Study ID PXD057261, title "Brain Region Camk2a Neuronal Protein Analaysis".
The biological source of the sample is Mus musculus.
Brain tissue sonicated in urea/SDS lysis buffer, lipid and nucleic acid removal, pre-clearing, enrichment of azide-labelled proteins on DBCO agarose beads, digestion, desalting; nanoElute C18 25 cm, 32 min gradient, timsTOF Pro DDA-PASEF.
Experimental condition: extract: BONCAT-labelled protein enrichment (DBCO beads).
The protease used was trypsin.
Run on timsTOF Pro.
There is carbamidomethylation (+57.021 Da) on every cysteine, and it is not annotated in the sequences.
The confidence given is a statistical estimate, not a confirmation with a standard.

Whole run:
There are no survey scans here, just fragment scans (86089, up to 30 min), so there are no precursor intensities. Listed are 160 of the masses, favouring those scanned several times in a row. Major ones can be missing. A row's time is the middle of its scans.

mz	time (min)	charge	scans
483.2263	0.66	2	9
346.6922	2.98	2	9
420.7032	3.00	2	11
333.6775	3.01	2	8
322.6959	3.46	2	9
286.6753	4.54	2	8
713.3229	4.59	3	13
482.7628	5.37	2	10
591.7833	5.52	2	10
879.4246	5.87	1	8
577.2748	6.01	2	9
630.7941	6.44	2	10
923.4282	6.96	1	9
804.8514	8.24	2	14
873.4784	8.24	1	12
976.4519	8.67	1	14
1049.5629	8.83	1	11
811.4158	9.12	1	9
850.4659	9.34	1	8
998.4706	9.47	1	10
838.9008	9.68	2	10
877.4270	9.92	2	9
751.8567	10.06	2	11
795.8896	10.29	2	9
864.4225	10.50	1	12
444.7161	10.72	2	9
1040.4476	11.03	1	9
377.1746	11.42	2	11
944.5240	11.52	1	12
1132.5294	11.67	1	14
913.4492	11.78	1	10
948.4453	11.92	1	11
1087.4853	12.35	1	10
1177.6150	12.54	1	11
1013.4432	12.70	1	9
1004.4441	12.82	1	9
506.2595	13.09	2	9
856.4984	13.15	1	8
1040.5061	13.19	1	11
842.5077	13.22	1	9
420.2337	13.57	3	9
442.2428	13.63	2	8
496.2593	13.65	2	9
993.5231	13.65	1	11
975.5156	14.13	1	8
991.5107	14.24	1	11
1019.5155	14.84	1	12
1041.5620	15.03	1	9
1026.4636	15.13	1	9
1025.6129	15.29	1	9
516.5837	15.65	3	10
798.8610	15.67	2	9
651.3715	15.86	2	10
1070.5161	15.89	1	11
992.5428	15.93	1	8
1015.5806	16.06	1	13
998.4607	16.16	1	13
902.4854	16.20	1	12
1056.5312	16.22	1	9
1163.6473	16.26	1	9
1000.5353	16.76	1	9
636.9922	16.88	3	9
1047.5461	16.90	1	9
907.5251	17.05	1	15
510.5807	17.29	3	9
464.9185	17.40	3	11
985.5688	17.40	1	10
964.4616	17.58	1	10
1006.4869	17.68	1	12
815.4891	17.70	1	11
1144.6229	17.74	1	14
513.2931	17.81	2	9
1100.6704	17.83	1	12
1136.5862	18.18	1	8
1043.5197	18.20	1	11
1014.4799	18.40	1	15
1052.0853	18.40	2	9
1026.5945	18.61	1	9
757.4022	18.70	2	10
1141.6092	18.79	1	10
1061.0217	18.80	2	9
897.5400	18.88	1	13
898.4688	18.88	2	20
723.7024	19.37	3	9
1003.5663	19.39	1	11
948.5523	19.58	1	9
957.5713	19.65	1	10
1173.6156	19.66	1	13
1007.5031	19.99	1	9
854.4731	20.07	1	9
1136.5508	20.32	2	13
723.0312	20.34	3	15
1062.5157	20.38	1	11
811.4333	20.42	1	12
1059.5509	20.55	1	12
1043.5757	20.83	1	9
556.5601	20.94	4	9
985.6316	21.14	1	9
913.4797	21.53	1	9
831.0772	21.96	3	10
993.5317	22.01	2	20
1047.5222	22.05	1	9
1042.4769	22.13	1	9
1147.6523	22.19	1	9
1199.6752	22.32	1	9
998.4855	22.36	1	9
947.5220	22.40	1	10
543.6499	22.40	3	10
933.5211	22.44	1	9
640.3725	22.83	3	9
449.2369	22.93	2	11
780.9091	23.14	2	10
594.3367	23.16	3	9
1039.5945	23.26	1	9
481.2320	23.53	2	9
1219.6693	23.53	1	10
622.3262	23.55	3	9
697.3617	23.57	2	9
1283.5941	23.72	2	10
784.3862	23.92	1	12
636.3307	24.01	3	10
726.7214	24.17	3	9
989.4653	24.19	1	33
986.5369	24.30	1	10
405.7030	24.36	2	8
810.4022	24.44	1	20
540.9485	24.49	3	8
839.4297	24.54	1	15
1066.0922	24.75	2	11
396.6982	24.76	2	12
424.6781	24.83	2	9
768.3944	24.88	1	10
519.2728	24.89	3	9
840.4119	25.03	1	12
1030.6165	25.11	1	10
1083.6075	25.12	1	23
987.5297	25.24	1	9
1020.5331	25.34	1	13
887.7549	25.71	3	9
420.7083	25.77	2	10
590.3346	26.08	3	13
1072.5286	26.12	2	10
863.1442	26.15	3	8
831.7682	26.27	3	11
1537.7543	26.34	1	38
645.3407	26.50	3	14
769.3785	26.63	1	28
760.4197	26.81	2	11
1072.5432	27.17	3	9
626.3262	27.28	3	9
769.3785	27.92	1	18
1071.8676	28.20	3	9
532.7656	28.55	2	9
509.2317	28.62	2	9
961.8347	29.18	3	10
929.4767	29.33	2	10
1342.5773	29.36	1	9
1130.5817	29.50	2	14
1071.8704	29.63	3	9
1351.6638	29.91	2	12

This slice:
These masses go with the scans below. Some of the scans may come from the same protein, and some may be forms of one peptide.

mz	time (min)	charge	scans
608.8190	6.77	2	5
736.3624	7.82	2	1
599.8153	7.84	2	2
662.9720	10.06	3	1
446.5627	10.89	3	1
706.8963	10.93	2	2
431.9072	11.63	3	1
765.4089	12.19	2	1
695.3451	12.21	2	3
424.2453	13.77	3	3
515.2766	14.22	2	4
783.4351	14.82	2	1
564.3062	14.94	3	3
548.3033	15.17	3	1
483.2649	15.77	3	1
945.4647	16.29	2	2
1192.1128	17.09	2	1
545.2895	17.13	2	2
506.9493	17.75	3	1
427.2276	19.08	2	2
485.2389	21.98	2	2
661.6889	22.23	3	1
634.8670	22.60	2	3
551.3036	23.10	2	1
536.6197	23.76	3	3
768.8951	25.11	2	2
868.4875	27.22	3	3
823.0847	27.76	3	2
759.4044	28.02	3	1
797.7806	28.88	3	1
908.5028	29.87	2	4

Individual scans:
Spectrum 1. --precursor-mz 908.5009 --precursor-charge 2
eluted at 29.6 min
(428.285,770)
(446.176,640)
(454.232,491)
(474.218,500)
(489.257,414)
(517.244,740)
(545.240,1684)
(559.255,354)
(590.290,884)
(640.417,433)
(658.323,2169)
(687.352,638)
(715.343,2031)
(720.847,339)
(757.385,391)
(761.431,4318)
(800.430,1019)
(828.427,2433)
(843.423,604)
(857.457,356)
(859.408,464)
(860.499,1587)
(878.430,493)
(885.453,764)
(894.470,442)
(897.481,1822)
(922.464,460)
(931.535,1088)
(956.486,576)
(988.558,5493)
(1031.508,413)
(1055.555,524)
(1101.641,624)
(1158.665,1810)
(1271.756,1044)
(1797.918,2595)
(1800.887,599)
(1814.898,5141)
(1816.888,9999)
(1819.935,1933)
Hits:
#1 ADVCVLGIGAVPATGFLR - 90%
Peak identities:
y7: 761.431
y8: 860.499
y9: 931.535
y10: 988.558
y11: 1101.641
y12: 1158.665
y13: 1271.756
b5: 545.240
b6: 658.323
b7: 715.343
b8: 828.427
b9: 885.453
b10: 956.486
b11: 1055.555
a5: 517.244
a7: 687.352
a8: 800.430
a9: 857.457

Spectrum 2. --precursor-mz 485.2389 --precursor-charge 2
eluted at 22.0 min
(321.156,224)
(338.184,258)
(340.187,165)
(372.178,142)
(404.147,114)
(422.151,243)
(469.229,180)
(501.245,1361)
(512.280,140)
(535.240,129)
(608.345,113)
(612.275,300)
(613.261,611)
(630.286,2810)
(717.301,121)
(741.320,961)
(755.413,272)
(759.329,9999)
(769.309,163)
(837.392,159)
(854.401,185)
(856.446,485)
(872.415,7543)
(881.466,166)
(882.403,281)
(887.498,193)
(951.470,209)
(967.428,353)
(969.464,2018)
Hits:
#1 PLEEYYR - 99%
Peak identities:
y2: 338.184
y3: 501.245
y4: 630.286
y5: 759.329
y6: 872.415
b3: 340.187
b4: 469.229
y2-NH3: 321.156
y4-H2O: 612.275
y4-NH3: 613.261
y5-H2O: 741.320
y6-H2O: 854.401
parent: 969.464
int. LEE: 372.178
int. LEEY: 535.240

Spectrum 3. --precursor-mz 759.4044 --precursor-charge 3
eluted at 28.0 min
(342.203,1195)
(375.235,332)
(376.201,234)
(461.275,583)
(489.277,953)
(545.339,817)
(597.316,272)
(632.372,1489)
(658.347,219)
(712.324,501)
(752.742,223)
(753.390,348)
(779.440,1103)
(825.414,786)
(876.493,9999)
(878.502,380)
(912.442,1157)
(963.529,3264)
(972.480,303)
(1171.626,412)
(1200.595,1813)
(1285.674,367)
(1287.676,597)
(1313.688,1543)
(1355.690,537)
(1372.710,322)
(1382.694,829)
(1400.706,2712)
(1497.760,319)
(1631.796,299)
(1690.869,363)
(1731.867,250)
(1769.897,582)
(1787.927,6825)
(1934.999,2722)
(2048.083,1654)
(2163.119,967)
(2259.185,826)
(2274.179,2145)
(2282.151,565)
Hits:
#1 IDIFPAKENGDLSPFSGISLR - 99%
Peak identities:
y3: 375.235
y5: 545.339
y6: 632.372
y7: 779.440
y8: 876.493
y9: 963.529
y16: 1690.869
y17: 1787.927
y18: 1934.999
y19: 2048.083
y20: 2163.119
b3: 342.203
b4: 489.277
b11: 1200.595
b12: 1313.688
b13: 1400.706
b14: 1497.760
b16: 1731.867
y17-H2O: 1769.897
b13-H2O: 1382.694
a4: 461.275
a12: 1285.674
a13: 1372.710
parent-H2O+++: 753.390

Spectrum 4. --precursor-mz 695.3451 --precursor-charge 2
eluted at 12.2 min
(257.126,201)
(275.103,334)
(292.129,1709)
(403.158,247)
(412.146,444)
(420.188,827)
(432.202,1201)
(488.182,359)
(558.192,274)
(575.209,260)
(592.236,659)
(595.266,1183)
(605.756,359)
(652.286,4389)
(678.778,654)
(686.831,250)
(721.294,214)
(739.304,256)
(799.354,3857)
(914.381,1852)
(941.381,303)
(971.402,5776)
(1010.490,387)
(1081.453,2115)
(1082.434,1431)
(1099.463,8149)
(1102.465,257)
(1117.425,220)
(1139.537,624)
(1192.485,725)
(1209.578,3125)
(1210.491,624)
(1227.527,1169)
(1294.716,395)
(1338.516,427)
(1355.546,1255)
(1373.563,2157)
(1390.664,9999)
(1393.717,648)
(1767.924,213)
Hits:
#1 HLESSGQTDIFR - 60%
Peak identities:
y9: 1010.490
y10: 1139.537
parent-NH3++: 686.831
Likely interfering peptide: YQQGDFGYCPR (2+, m/z 695.79): b2 292.129, b3 420.188, y3 432.202, b5 592.236, y4 595.266, y5 652.286, b6 739.304, y6 799.354, y7 914.381, y8 971.402, y9 1099.463, y10 1227.527

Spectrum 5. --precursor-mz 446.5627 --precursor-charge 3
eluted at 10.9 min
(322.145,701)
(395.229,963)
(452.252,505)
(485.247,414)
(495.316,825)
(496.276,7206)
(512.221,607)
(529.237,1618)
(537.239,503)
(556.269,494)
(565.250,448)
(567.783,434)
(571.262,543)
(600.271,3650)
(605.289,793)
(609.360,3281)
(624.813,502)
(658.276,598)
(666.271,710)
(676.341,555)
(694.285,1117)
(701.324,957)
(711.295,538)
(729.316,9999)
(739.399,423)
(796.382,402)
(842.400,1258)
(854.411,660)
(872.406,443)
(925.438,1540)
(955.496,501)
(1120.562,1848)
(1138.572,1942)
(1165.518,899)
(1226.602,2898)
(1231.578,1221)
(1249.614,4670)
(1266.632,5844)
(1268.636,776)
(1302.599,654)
Hits:
#1 AQREDELTFTK - 99%
Peak identities:
y3: 395.229
y4: 496.276
y5: 609.360
y9: 1138.572
y10: 1266.632
b4: 485.247
b5: 600.271
b6: 729.316
b7: 842.400
y9-H2O: 1120.562
y10-NH3: 1249.614
y10-H2O++: 624.813
b8-H2O: 925.438
a6: 701.324
int. QRED: 529.237

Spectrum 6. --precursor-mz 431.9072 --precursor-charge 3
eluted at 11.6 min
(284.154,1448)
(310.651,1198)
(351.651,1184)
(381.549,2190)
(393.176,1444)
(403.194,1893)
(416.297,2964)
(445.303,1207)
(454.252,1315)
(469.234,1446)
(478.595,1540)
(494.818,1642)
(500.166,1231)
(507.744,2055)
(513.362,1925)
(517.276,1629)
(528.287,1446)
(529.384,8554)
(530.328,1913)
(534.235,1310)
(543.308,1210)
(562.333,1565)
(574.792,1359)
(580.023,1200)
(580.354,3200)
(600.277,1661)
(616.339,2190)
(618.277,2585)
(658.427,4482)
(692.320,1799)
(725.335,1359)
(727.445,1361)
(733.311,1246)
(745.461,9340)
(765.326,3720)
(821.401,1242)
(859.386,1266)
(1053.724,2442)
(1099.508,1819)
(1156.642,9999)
Hits:
#1 HPWQSELLRK - 99%
Peak identities:
y3: 416.297
y4: 529.384
y5: 658.427
y6: 745.461
y9: 1156.642
b6: 765.326
y6-H2O: 727.445
b3-H2O: 403.194
b5-H2O: 618.277

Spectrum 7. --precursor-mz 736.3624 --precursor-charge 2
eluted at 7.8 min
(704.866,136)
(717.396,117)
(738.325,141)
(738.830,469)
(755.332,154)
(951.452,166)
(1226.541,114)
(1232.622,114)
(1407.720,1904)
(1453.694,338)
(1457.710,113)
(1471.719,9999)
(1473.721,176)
Hits:
#1 [-17.0265]-QEETQRPVQM[+15.9949]VK - 90%
Peak identities:
y6: 717.396
b6: 755.332
b8: 951.452
b10: 1226.541
parent: 1471.719

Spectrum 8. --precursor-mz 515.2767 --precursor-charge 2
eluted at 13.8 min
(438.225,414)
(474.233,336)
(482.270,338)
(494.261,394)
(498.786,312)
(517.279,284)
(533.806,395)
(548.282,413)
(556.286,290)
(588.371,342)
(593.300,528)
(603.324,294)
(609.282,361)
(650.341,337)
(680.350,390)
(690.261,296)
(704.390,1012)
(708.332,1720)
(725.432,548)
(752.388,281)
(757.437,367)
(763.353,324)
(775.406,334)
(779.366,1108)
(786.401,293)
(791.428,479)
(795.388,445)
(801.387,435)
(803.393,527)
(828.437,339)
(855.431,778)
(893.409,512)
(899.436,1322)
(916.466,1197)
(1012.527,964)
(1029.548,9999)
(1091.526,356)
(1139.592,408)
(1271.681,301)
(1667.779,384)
Hits:
#1 IPDRFPER - 98%
Peak identities:
y4: 548.282
y5: 704.390
y7: 916.466
b4: 482.270
b7: 855.431
y6-H2O: 801.387
y7-NH3: 899.436
parent: 1029.548

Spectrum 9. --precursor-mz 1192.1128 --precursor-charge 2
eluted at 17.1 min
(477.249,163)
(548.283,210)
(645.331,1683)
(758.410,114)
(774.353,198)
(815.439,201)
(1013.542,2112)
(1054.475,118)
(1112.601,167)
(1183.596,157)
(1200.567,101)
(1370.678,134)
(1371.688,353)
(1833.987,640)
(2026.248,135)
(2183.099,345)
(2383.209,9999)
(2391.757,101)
Hits:
#1 VTTSCPQQGLQAVPTGIPASSQR - 90%
Peak identities:
y4: 477.249
y5: 548.283
y6: 645.331
y7: 758.410
y8: 815.439
y10: 1013.542
y11: 1112.601
y21: 2183.099
b7: 774.353
b11: 1200.567
b13: 1370.678
parent-NH3++: 1183.596
parent: 2383.209

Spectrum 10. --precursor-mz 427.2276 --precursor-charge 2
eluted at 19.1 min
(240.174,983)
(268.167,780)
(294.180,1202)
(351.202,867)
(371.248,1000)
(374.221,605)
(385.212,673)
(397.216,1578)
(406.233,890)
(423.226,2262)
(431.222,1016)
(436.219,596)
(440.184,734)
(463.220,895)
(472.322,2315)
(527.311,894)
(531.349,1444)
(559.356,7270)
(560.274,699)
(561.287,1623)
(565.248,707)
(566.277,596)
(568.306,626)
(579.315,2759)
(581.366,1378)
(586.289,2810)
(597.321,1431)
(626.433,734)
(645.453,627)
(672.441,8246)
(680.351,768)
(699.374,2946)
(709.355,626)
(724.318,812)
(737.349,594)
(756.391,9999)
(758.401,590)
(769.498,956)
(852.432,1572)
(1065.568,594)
Hits:
#1 PGLYEFK - 99%
Peak identities:
y2: 294.180
y3: 423.226
y4: 586.289
y5: 699.374
y6: 756.391
b3: 268.167
b5: 560.274
a3: 240.174
int. YEF: 440.184
int. GLYE: 463.220

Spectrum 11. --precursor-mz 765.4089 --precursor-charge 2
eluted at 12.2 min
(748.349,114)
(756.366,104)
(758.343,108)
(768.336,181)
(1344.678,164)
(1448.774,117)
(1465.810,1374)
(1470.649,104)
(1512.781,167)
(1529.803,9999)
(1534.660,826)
Hits:
#1 KGPVQLIQQSEM[+15.9949]R - 60%
Peak identities:
y11: 1344.678
parent: 1529.803

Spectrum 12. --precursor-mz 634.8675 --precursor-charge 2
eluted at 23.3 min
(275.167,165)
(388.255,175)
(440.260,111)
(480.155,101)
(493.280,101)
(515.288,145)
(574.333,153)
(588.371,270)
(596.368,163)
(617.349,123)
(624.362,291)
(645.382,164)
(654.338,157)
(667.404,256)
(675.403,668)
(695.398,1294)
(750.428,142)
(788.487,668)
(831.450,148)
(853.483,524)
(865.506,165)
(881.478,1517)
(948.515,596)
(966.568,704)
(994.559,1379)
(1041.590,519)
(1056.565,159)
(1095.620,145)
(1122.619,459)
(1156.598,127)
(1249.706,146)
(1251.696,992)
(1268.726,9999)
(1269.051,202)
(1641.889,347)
Hits:
#1 ARPLWAWLQK - 99%
Peak identities:
y2: 275.167
y3: 388.255
y4: 574.333
y6: 831.450
y8: 1041.590
b5: 624.362
b6: 695.398
b7: 881.478
b8: 994.559
b9: 1122.619
a5: 596.368
a6: 667.404
a7: 853.483
a8: 966.568
parent: 1268.726
int. PLWAW: 654.338
Likely interfering peptide: DGFCLSGSILAK (2+, m/z 634.32): b4 480.155, y6 588.371, y7 675.403, y8 788.487, y9 948.515

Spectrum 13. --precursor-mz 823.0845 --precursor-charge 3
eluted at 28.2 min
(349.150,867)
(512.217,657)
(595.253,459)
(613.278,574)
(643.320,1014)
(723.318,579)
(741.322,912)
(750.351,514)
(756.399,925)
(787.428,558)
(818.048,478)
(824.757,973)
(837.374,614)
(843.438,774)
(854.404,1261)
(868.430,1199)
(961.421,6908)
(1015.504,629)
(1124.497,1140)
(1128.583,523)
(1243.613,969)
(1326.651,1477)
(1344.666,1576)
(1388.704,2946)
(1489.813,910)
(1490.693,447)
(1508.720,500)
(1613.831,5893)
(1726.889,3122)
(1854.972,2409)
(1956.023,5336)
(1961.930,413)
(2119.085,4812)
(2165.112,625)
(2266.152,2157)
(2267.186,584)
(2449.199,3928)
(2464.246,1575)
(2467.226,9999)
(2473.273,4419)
Hits:
#1 NSFYTQLPKPPSTYSLSSFFR - 99%
Peak identities:
y5: 643.320
y6: 756.399
y7: 843.438
y14: 1613.831
y16: 1854.972
y17: 1956.023
y18: 2119.085
y19: 2266.152
b3: 349.150
b4: 512.217
b6: 741.322
b7: 854.404
b5-H2O: 595.253
b7-NH3: 837.374
parent: 2467.226
Likely interfering peptide: DNFHGLAIFLDTYPNDETTER (3+, m/z 823.39): b8 868.430, y8 961.421, b9 1015.504, b10 1128.583, b11 1243.613, b12 1344.666

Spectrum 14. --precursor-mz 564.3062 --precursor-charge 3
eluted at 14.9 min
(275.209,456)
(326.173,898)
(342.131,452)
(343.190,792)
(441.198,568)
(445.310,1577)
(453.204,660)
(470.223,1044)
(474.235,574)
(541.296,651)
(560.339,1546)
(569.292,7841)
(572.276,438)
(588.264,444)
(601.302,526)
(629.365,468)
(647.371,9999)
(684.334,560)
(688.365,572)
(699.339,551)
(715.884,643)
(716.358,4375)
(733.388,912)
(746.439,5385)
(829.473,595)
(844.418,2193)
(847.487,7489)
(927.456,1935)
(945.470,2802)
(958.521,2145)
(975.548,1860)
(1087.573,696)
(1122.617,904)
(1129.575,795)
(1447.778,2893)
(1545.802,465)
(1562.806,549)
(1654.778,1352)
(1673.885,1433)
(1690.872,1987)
Hits:
#1 KDPEVFQTVSDGLKK - 99%
Peak identities:
y2: 275.209
y4: 445.310
y5: 560.339
y6: 647.371
y7: 746.439
y8: 847.487
y9: 975.548
y10: 1122.617
y13: 1447.778
y14: 1562.806
b4: 470.223
b5: 569.292
b6: 716.358
b7: 844.418
b8: 945.470
y6-H2O: 629.365
y8-H2O: 829.473
y9-NH3: 958.521
y13-NH3++: 715.884
b6-NH3: 699.339
b8-H2O: 927.456
a5: 541.296
a6: 688.365
int. PEV: 326.173
int. DPE: 342.131
int. DPEV: 441.198

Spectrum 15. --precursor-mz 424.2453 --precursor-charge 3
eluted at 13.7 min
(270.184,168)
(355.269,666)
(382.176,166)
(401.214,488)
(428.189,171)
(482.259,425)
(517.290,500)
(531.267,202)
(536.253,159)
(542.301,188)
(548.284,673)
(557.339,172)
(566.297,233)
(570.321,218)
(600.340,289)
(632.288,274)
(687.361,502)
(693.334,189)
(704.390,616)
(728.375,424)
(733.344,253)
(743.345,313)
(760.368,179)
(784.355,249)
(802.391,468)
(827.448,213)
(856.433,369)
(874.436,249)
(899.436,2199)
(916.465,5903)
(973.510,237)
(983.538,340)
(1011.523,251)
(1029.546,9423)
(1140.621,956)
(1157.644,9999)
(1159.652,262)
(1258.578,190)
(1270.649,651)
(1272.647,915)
Against scan 8, the neutral mass is about 241.18 Da heavier. The peaks in common include scan 8's y4, y5 and y7.
Hits:
#1 IKIPDRFPER - 99%
Peak identities:
y3: 401.214
y4: 548.284
y5: 704.390
y7: 916.465
y8: 1029.546
y9: 1157.644
b3: 355.269
y5-NH3: 687.361
y6-NH3: 802.391
y7-NH3: 899.436
y9-NH3: 1140.621
y9-H2O++: 570.321

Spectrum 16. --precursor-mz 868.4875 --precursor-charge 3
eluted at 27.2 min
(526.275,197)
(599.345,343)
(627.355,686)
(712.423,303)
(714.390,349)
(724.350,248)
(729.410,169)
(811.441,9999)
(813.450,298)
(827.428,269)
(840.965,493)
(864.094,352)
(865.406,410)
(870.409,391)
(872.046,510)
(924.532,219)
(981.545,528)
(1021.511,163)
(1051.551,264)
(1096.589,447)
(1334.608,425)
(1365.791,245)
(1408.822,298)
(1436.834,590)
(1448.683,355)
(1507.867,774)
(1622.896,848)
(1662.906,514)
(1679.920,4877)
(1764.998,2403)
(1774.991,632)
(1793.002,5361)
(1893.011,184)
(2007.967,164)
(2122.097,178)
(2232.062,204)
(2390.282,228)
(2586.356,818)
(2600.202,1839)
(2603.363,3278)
Hits:
#1 VLGDTLLTKPVDIAADGLPSPNQLR - 90%
Peak identities:
y5: 627.355
y6: 714.390
y7: 811.441
y8: 924.532
y9: 981.545
y10: 1096.589
b6: 599.345
b7: 712.423
b13: 1365.791
b14: 1436.834
b15: 1507.867
b16: 1622.896
b17: 1679.920
b18: 1793.002
b18-H2O: 1774.991
a18: 1764.998

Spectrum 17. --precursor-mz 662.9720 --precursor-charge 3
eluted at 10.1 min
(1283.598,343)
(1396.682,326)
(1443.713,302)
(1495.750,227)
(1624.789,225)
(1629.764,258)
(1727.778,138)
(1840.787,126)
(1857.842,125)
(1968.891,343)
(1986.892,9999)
Hits:
#1 AGSM[+15.9949]EVLSETSSSRPGGYR - 60%
Peak identities:
y12: 1283.598
y13: 1396.682
y14: 1495.750
y15: 1624.789

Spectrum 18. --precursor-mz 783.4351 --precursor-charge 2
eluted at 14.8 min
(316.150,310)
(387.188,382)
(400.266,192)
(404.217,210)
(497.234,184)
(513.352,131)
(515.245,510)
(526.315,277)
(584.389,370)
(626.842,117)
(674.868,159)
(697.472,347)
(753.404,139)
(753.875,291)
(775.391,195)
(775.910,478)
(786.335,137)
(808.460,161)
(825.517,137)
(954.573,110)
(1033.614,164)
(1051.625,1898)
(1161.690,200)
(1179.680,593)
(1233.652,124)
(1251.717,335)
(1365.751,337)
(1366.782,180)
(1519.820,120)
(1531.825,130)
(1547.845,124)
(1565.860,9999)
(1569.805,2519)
Hits:
#1 SLDAQPEQLALRPK - 99%
Peak identities:
y3: 400.266
y4: 513.352
y5: 584.389
y6: 697.472
y8: 954.573
y9: 1051.625
y9++: 526.315
y10: 1179.680
y12: 1365.751
b3: 316.150
b4: 387.188
b5: 515.245
y9-H2O: 1033.614
y12-NH3++: 674.868
b5-H2O: 497.234
parent: 1565.860

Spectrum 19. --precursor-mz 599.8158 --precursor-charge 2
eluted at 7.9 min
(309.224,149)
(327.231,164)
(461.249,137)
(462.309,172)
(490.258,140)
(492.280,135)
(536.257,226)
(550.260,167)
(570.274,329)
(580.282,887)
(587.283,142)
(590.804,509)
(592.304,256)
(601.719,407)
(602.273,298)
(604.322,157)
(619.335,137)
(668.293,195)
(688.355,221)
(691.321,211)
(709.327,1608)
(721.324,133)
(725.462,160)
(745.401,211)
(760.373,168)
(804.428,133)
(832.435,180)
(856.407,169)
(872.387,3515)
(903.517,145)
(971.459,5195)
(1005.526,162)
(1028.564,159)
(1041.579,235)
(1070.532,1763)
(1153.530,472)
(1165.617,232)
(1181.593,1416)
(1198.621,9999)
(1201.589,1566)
Hits:
#1 KVVYENAYGR - 99%
Peak identities:
y5: 580.282
y6: 709.327
y7: 872.387
y8: 971.459
y9: 1070.532
b5: 619.335
b7: 804.428
y6-H2O: 691.321
b3-H2O: 309.224
parent-H2O++: 590.804
parent: 1198.621

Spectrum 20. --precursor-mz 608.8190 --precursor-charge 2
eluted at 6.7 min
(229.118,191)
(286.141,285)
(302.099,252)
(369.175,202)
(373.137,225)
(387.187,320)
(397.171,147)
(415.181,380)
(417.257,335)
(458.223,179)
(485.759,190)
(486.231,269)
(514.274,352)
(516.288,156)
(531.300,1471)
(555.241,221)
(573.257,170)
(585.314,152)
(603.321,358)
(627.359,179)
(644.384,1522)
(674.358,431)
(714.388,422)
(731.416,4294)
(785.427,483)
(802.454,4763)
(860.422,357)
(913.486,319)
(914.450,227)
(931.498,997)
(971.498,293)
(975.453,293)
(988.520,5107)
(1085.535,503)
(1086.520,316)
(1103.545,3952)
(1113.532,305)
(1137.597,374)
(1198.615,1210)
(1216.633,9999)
Hits:
#1 LDGEASINNRK - 99%
Peak identities:
y3: 417.257
y4: 531.300
y5: 644.384
y6: 731.416
y7: 802.454
y8: 931.498
y9: 988.520
y10: 1103.545
b2: 229.118
b3: 286.141
b4: 415.181
b6: 573.257
y4-NH3: 514.274
y5-NH3: 627.359
y6-NH3: 714.388
y7-NH3: 785.427
y8-H2O: 913.486
y9-NH3: 971.498
y9-H2O++: 485.759
y10-H2O: 1085.535
y10-NH3: 1086.520
b4-H2O: 397.171
b6-H2O: 555.241
a4: 387.187
parent: 1216.633
int. DGE: 302.099
int. DGEA: 373.137

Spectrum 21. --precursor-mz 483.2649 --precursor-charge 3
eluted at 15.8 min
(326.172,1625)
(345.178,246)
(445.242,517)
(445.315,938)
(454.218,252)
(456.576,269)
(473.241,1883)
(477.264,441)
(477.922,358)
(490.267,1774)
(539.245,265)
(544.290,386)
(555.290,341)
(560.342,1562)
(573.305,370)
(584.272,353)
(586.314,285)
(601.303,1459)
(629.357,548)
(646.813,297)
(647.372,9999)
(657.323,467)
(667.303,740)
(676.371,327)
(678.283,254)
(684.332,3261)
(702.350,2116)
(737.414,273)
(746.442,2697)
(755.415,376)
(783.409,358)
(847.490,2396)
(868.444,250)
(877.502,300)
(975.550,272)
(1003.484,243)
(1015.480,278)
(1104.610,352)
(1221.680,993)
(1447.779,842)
Relative to scan 14, the neutral mass is about 243.12 Da lighter. Shared peaks include that scan's y4, y5, y6, y7, y8 and y9. Moved by the same mass: scan 14's b5 to 326.172 (b3 here), b6 to 473.241 (b4 here), b7 to 601.303 (b5 here), b8 to 702.350 (b6 here).
Hits:
#1 PEVFQTVSDGLKK - 99%
Peak identities:
y4: 445.315
y5: 560.342
y6: 647.372
y7: 746.442
y8: 847.490
y9: 975.550
y11: 1221.680
b3: 326.172
b4: 473.241
b5: 601.303
b6: 702.350
b9: 1003.484
y10-H2O: 1104.610
b5-NH3: 584.272
b6-H2O: 684.332
b7-H2O: 783.409
a5: 573.305
parent-H2O+++: 477.264
parent: 1447.779

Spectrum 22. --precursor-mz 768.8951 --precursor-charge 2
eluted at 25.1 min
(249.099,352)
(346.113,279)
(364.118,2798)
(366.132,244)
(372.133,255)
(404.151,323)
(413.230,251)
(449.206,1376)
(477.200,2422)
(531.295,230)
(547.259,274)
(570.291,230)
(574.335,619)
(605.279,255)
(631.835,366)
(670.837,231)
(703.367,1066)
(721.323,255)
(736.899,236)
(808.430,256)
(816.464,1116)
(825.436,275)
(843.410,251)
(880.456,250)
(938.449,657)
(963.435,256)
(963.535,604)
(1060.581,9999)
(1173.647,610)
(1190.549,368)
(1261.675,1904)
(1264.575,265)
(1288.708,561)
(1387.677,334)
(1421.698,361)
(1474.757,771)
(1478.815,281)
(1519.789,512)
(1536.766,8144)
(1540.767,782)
Hits:
#1 TM[+15.9949]DLPFLETNALR - 99%
Peak identities:
y5: 574.335
y6: 703.367
y7: 816.464
y8: 963.535
y9: 1060.581
y10: 1173.647
y11: 1288.708
b3: 364.118
b4: 477.200
b6: 721.323
b8: 963.435
b3-H2O: 346.113
a4: 449.206
parent: 1536.766

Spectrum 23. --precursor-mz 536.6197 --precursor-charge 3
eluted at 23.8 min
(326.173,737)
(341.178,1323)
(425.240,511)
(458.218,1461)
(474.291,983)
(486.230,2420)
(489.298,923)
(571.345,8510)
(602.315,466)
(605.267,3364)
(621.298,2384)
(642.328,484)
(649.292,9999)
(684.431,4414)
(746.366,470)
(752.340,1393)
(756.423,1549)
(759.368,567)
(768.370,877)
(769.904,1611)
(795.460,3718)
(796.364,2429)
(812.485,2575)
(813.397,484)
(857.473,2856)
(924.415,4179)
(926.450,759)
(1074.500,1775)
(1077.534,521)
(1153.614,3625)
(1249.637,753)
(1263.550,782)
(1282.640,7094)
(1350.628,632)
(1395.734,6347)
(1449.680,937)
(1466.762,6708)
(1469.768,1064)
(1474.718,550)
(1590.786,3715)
Hits:
#1 REAEYFQLPDLVK - 99%
Peak identities:
y4: 474.291
y5: 571.345
y6: 684.431
y7: 812.485
b4: 486.230
b5: 649.292
b6: 796.364
b7: 924.415
y7-NH3: 795.460
a5: 621.298
a6: 768.370
int. LPD: 326.173
int. PDLV: 425.240

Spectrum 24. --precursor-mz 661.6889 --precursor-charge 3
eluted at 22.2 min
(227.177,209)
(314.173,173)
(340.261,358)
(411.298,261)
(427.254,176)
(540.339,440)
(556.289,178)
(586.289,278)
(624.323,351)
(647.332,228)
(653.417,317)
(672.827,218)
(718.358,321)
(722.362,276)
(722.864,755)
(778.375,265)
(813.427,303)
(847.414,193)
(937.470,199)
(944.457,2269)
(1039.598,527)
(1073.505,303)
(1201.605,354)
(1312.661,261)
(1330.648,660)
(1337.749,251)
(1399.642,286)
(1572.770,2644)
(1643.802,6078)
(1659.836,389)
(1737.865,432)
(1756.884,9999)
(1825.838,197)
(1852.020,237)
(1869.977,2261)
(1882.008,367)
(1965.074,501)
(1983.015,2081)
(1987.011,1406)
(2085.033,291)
Hits:
#1 LLLAELEKEPEAEIEEK - 99%
Peak identities:
y5: 647.332
y6: 718.358
y7: 847.414
y8: 944.457
y9: 1073.505
y10: 1201.605
y11: 1330.648
y12++: 722.362
y13: 1572.770
y14: 1643.802
y15: 1756.884
y16: 1869.977
b2: 227.177
b3: 340.261
b4: 411.298
b5: 540.339
b6: 653.417
b9: 1039.598
y13-NH3++: 778.375
int. LAE: 314.173
int. LLAE: 427.254

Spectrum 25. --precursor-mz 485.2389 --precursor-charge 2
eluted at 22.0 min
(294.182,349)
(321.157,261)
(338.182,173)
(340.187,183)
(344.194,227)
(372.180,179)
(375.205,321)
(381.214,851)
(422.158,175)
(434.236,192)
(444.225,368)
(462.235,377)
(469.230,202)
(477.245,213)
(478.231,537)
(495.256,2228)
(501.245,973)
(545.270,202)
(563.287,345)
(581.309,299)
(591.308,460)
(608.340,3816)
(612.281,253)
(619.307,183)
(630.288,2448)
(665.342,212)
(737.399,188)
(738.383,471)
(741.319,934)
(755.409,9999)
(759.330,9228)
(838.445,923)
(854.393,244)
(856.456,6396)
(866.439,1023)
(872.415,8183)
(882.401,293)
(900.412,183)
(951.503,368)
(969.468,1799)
The same precursor as scan 2 and at about the same time. The peaks in common include scan 2's b3, b4, y2, y3, y4, y5 and y6.
Hits:
#1 PLEEYYR - 99%
Peak identities:
y2: 338.182
y3: 501.245
y4: 630.288
y5: 759.330
y6: 872.415
b3: 340.187
b4: 469.230
y2-NH3: 321.157
y4-H2O: 612.281
y5-H2O: 741.319
parent: 969.468
int. EEY: 422.158

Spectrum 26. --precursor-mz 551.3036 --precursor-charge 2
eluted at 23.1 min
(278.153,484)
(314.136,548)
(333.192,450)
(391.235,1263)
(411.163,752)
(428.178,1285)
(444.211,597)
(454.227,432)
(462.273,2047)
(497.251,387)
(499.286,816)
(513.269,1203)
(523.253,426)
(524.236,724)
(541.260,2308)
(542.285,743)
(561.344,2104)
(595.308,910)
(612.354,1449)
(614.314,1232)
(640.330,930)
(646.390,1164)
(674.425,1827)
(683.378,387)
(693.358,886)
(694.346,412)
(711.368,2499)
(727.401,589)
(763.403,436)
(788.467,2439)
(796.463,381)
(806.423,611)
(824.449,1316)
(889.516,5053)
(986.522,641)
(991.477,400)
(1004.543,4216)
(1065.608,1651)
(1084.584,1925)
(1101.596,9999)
Hits:
#1 PDTNLVALMK - 99%
Peak identities:
y2: 278.153
y3: 391.235
y4: 462.273
y5: 561.344
y6: 674.425
y7: 788.467
y8: 889.516
y9: 1004.543
b3: 314.136
b4: 428.178
b5: 541.260
b6: 640.330
b7: 711.368
b8: 824.449
y9-H2O: 986.522
b5-H2O: 523.253
b5-NH3: 524.236
b7-H2O: 693.358
b7-NH3: 694.346
a5: 513.269
parent: 1101.596
int. DTNL: 444.211

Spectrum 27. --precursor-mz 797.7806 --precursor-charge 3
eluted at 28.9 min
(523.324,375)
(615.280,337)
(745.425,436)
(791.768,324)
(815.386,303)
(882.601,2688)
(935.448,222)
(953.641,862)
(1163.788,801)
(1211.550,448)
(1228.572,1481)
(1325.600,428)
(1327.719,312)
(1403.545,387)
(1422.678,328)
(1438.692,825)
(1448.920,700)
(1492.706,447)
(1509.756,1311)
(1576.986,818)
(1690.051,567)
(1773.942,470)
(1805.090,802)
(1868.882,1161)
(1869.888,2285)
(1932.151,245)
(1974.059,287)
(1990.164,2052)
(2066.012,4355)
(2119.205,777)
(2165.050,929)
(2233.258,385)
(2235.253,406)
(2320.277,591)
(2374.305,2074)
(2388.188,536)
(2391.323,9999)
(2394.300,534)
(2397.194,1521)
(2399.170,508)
Hits:
#1 ASNEGQDLQREPLAPSLLLVLK - 99%
Peak identities:
y8: 882.601
y9: 953.641
y11: 1163.788
y13: 1448.920
y14: 1576.986
y15: 1690.051
y16: 1805.090
y18: 1990.164
y19: 2119.205
y20: 2233.258
y21: 2320.277
b11: 1228.572
b12: 1325.600
b13: 1438.692
b14: 1509.756
b11-NH3: 1211.550
b14-NH3: 1492.706
parent-H2O+++: 791.768
parent: 2391.323

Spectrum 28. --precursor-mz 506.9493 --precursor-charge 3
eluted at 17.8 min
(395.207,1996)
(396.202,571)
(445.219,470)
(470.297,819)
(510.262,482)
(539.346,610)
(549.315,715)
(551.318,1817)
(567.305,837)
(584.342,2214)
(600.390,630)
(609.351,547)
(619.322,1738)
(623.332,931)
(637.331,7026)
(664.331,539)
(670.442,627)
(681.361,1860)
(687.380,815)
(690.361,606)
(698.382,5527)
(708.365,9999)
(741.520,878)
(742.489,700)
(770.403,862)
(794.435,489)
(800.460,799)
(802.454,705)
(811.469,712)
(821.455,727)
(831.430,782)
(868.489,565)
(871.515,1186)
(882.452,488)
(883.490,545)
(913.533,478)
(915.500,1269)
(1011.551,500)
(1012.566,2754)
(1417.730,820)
Hits:
#1 KELVNNLAEIYGR - 99%
Peak identities:
y3: 395.207
y5: 637.331
y6: 708.365
y7: 821.455
b4: 470.297
b5: 584.342
b6: 698.382
b7: 811.469
b9: 1011.551
y5-H2O: 619.322
y6-H2O: 690.361
b6-NH3: 681.361
b7-NH3: 794.435

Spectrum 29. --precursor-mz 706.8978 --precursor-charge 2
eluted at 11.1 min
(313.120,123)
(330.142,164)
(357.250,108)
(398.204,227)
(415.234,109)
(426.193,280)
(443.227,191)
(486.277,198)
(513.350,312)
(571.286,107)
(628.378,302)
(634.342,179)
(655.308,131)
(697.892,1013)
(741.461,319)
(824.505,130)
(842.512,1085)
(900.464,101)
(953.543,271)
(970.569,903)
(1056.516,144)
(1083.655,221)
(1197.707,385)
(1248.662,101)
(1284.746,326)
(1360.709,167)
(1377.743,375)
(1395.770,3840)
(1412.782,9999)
Hits:
#1 QSNIQTLDRPIK - 99%
Peak identities:
y3: 357.250
y4: 513.350
y5: 628.378
y6: 741.461
y7: 842.512
y8: 970.569
y9: 1083.655
y10: 1197.707
y11: 1284.746
b3: 330.142
b4: 443.227
b5: 571.286
y7-H2O: 824.505
y8-NH3: 953.543
b3-NH3: 313.120
b6-NH3: 655.308
b11-H2O: 1248.662
a4: 415.234
parent-H2O++: 697.892
parent: 1412.782

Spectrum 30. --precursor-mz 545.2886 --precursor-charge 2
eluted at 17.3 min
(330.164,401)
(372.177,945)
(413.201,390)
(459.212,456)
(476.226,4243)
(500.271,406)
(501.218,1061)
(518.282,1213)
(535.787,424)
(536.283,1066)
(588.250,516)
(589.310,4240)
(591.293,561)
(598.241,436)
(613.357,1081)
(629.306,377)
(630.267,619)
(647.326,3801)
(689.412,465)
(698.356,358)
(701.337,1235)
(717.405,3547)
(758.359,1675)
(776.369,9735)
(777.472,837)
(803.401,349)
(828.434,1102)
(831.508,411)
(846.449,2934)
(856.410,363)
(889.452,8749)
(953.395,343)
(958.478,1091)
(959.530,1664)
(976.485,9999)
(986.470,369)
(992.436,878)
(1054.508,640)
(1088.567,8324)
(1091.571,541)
Hits:
#1 LSIEEELEK - 99%
Peak identities:
y4: 518.282
y5: 647.326
y6: 776.369
y7: 889.452
y8: 976.485
b6: 701.337
y4-H2O: 500.271
y6-H2O: 758.359
y8-H2O: 958.478
parent-H2O++: 536.283
int. SIE: 330.164
int. IEE: 372.177
int. SIEE: 459.212
int. IEEE: 501.218

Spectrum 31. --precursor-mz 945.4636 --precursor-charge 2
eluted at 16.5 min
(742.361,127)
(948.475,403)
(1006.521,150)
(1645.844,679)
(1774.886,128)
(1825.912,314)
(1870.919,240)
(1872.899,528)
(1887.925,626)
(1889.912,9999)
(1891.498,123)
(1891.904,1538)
Hits:
#1 DEPDTNLVALM[+15.9949]KEDGVK - 60%
Peak identities:
y9: 1006.521
y15: 1645.844
y16: 1774.886
parent: 1889.912

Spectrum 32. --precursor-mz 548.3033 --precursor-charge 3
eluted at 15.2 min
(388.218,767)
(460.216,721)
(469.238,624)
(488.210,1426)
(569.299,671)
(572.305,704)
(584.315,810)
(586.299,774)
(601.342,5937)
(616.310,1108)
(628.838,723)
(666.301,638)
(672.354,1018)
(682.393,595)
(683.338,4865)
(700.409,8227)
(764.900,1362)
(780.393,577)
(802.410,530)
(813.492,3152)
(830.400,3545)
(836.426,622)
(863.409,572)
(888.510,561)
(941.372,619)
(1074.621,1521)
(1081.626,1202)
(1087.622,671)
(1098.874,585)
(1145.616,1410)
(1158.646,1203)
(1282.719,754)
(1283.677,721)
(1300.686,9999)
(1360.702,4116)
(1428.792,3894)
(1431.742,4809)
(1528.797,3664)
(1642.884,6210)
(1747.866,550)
Hits:
#1 DVKPENFLVGRPGSK - 99%
Peak identities:
y4: 388.218
y6: 601.342
y7: 700.409
y8: 813.492
y10: 1074.621
y12: 1300.686
y13: 1428.792
b5: 569.299
b6: 683.338
b7: 830.400
y6-NH3: 584.315
y7-H2O: 682.393
y12-NH3: 1283.677
b6-NH3: 666.301
a7: 802.410
parent: 1642.884
int. KPEN: 469.238
int. PENF: 488.210

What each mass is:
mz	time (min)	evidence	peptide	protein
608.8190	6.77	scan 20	LDGEASINNRK	Ahsa1
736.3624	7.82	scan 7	[-17.0265]-QEETQRPVQM[+15.9949]VK	Ehd3
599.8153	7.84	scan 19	KVVYENAYGR	Txnrd1
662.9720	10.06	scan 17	AGSM[+15.9949]EVLSETSSSRPGGYR (uncertain)	Ppip5k1, if the peptide is right
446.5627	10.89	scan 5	AQREDELTFTK	Plcg1
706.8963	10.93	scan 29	QSNIQTLDRPIK	Kctd16
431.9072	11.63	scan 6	HPWQSELLRK	Kctd16
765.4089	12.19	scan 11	KGPVQLIQQSEM[+15.9949]R (uncertain)	Kctd16, if the peptide is right
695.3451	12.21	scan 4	HLESSGQTDIFR (uncertain)	Vipas39, if the peptide is right
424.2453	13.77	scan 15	IKIPDRFPER	Kctd16
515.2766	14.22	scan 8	IPDRFPER	Kctd16
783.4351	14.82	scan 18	SLDAQPEQLALRPK	Aifm3
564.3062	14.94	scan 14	KDPEVFQTVSDGLKK	Ehd3
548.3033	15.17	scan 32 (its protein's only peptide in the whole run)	DVKPENFLVGRPGSK	Csnk1g2 (rests on one peptide)
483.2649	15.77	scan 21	PEVFQTVSDGLKK	Ehd3
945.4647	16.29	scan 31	DEPDTNLVALM[+15.9949]KEDGVK (uncertain)	Ahsa1, if the peptide is right
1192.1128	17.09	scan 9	VTTSCPQQGLQAVPTGIPASSQR	Rtn4r
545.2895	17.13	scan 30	LSIEEELEK	Kctd16
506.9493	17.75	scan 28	KELVNNLAEIYGR	Ehd3
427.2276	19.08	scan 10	PGLYEFK	Kiaa0319l
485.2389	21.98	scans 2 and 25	PLEEYYR	Ehd3 (or a close relative)
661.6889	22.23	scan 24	LLLAELEKEPEAEIEEK	Ppip5k1
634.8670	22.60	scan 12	ARPLWAWLQK	Rtn4r
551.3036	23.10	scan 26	PDTNLVALMK	Ahsa1
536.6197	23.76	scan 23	REAEYFQLPDLVK	Kctd16
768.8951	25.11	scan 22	TM[+15.9949]DLPFLETNALR	Plcg1
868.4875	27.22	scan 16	VLGDTLLTKPVDIAADGLPSPNQLR	Plcg1
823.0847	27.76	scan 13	NSFYTQLPKPPSTYSLSSFFR	Vipas39
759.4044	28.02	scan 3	IDIFPAKENGDLSPFSGISLR	Plcg1
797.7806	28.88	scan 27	ASNEGQDLQREPLAPSLLLVLK	Ppip5k1
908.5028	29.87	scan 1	ADVCVLGIGAVPATGFLR	Aifm3

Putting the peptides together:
- Scans 1 and 18: 2 peptides of Apoptosis-inducing factor 3 (Aifm3, Q3TY86). These scans cover residues 241-254 and 420-437 of its 605 residues.
- Scans 2, 7, 14, 21, 25 and 28: 5 peptides of EH domain-containing protein 3 (Ehd3, Q9QXY6). These scans cover residues 13-27, 35-41, 329-341 and 399-410 of its 535 residues. 1 of the peptides could also come from a close relative.
- Scans 3, 5, 16 and 22: 4 peptides of 1-phosphatidylinositol 4,5-bisphosphate phosphodiesterase gamma-1 (Plcg1, Q62077). These scans cover residues 227-239, 432-456, 804-814 and 1209-1229 of its 1302 residues.
- Scans 6, 8, 15, 23, 29 and 30: 6 peptides of BTB/POZ domain-containing protein KCTD16 (Kctd16, Q5DTY9). These scans cover residues 108-120, 335-346, 388-396, 404-413 and 415-424 of its 427 residues. Scan 11 may belong here too.
- Scans 9 and 12: 2 peptides of Reticulon-4 receptor (Rtn4r, Q99PI8). These scans cover residues 39-61 and 268-277 of its 473 residues.
- Scans 20 and 26: 2 peptides of Activator of 90 kDa heat shock protein ATPase homolog 1 (Ahsa1, Q8BK64). These scans cover residues 64-74 and 128-137 of its 338 residues. Scan 31 may belong here too.
- Scans 24 and 27: 2 peptides of Inositol hexakisphosphate and diphosphoinositol-pentakisphosphate kinase 1 (Ppip5k1, A2ARP1). These scans cover residues 450-466 and 501-522 of its 1436 residues. Scan 17 may belong here too.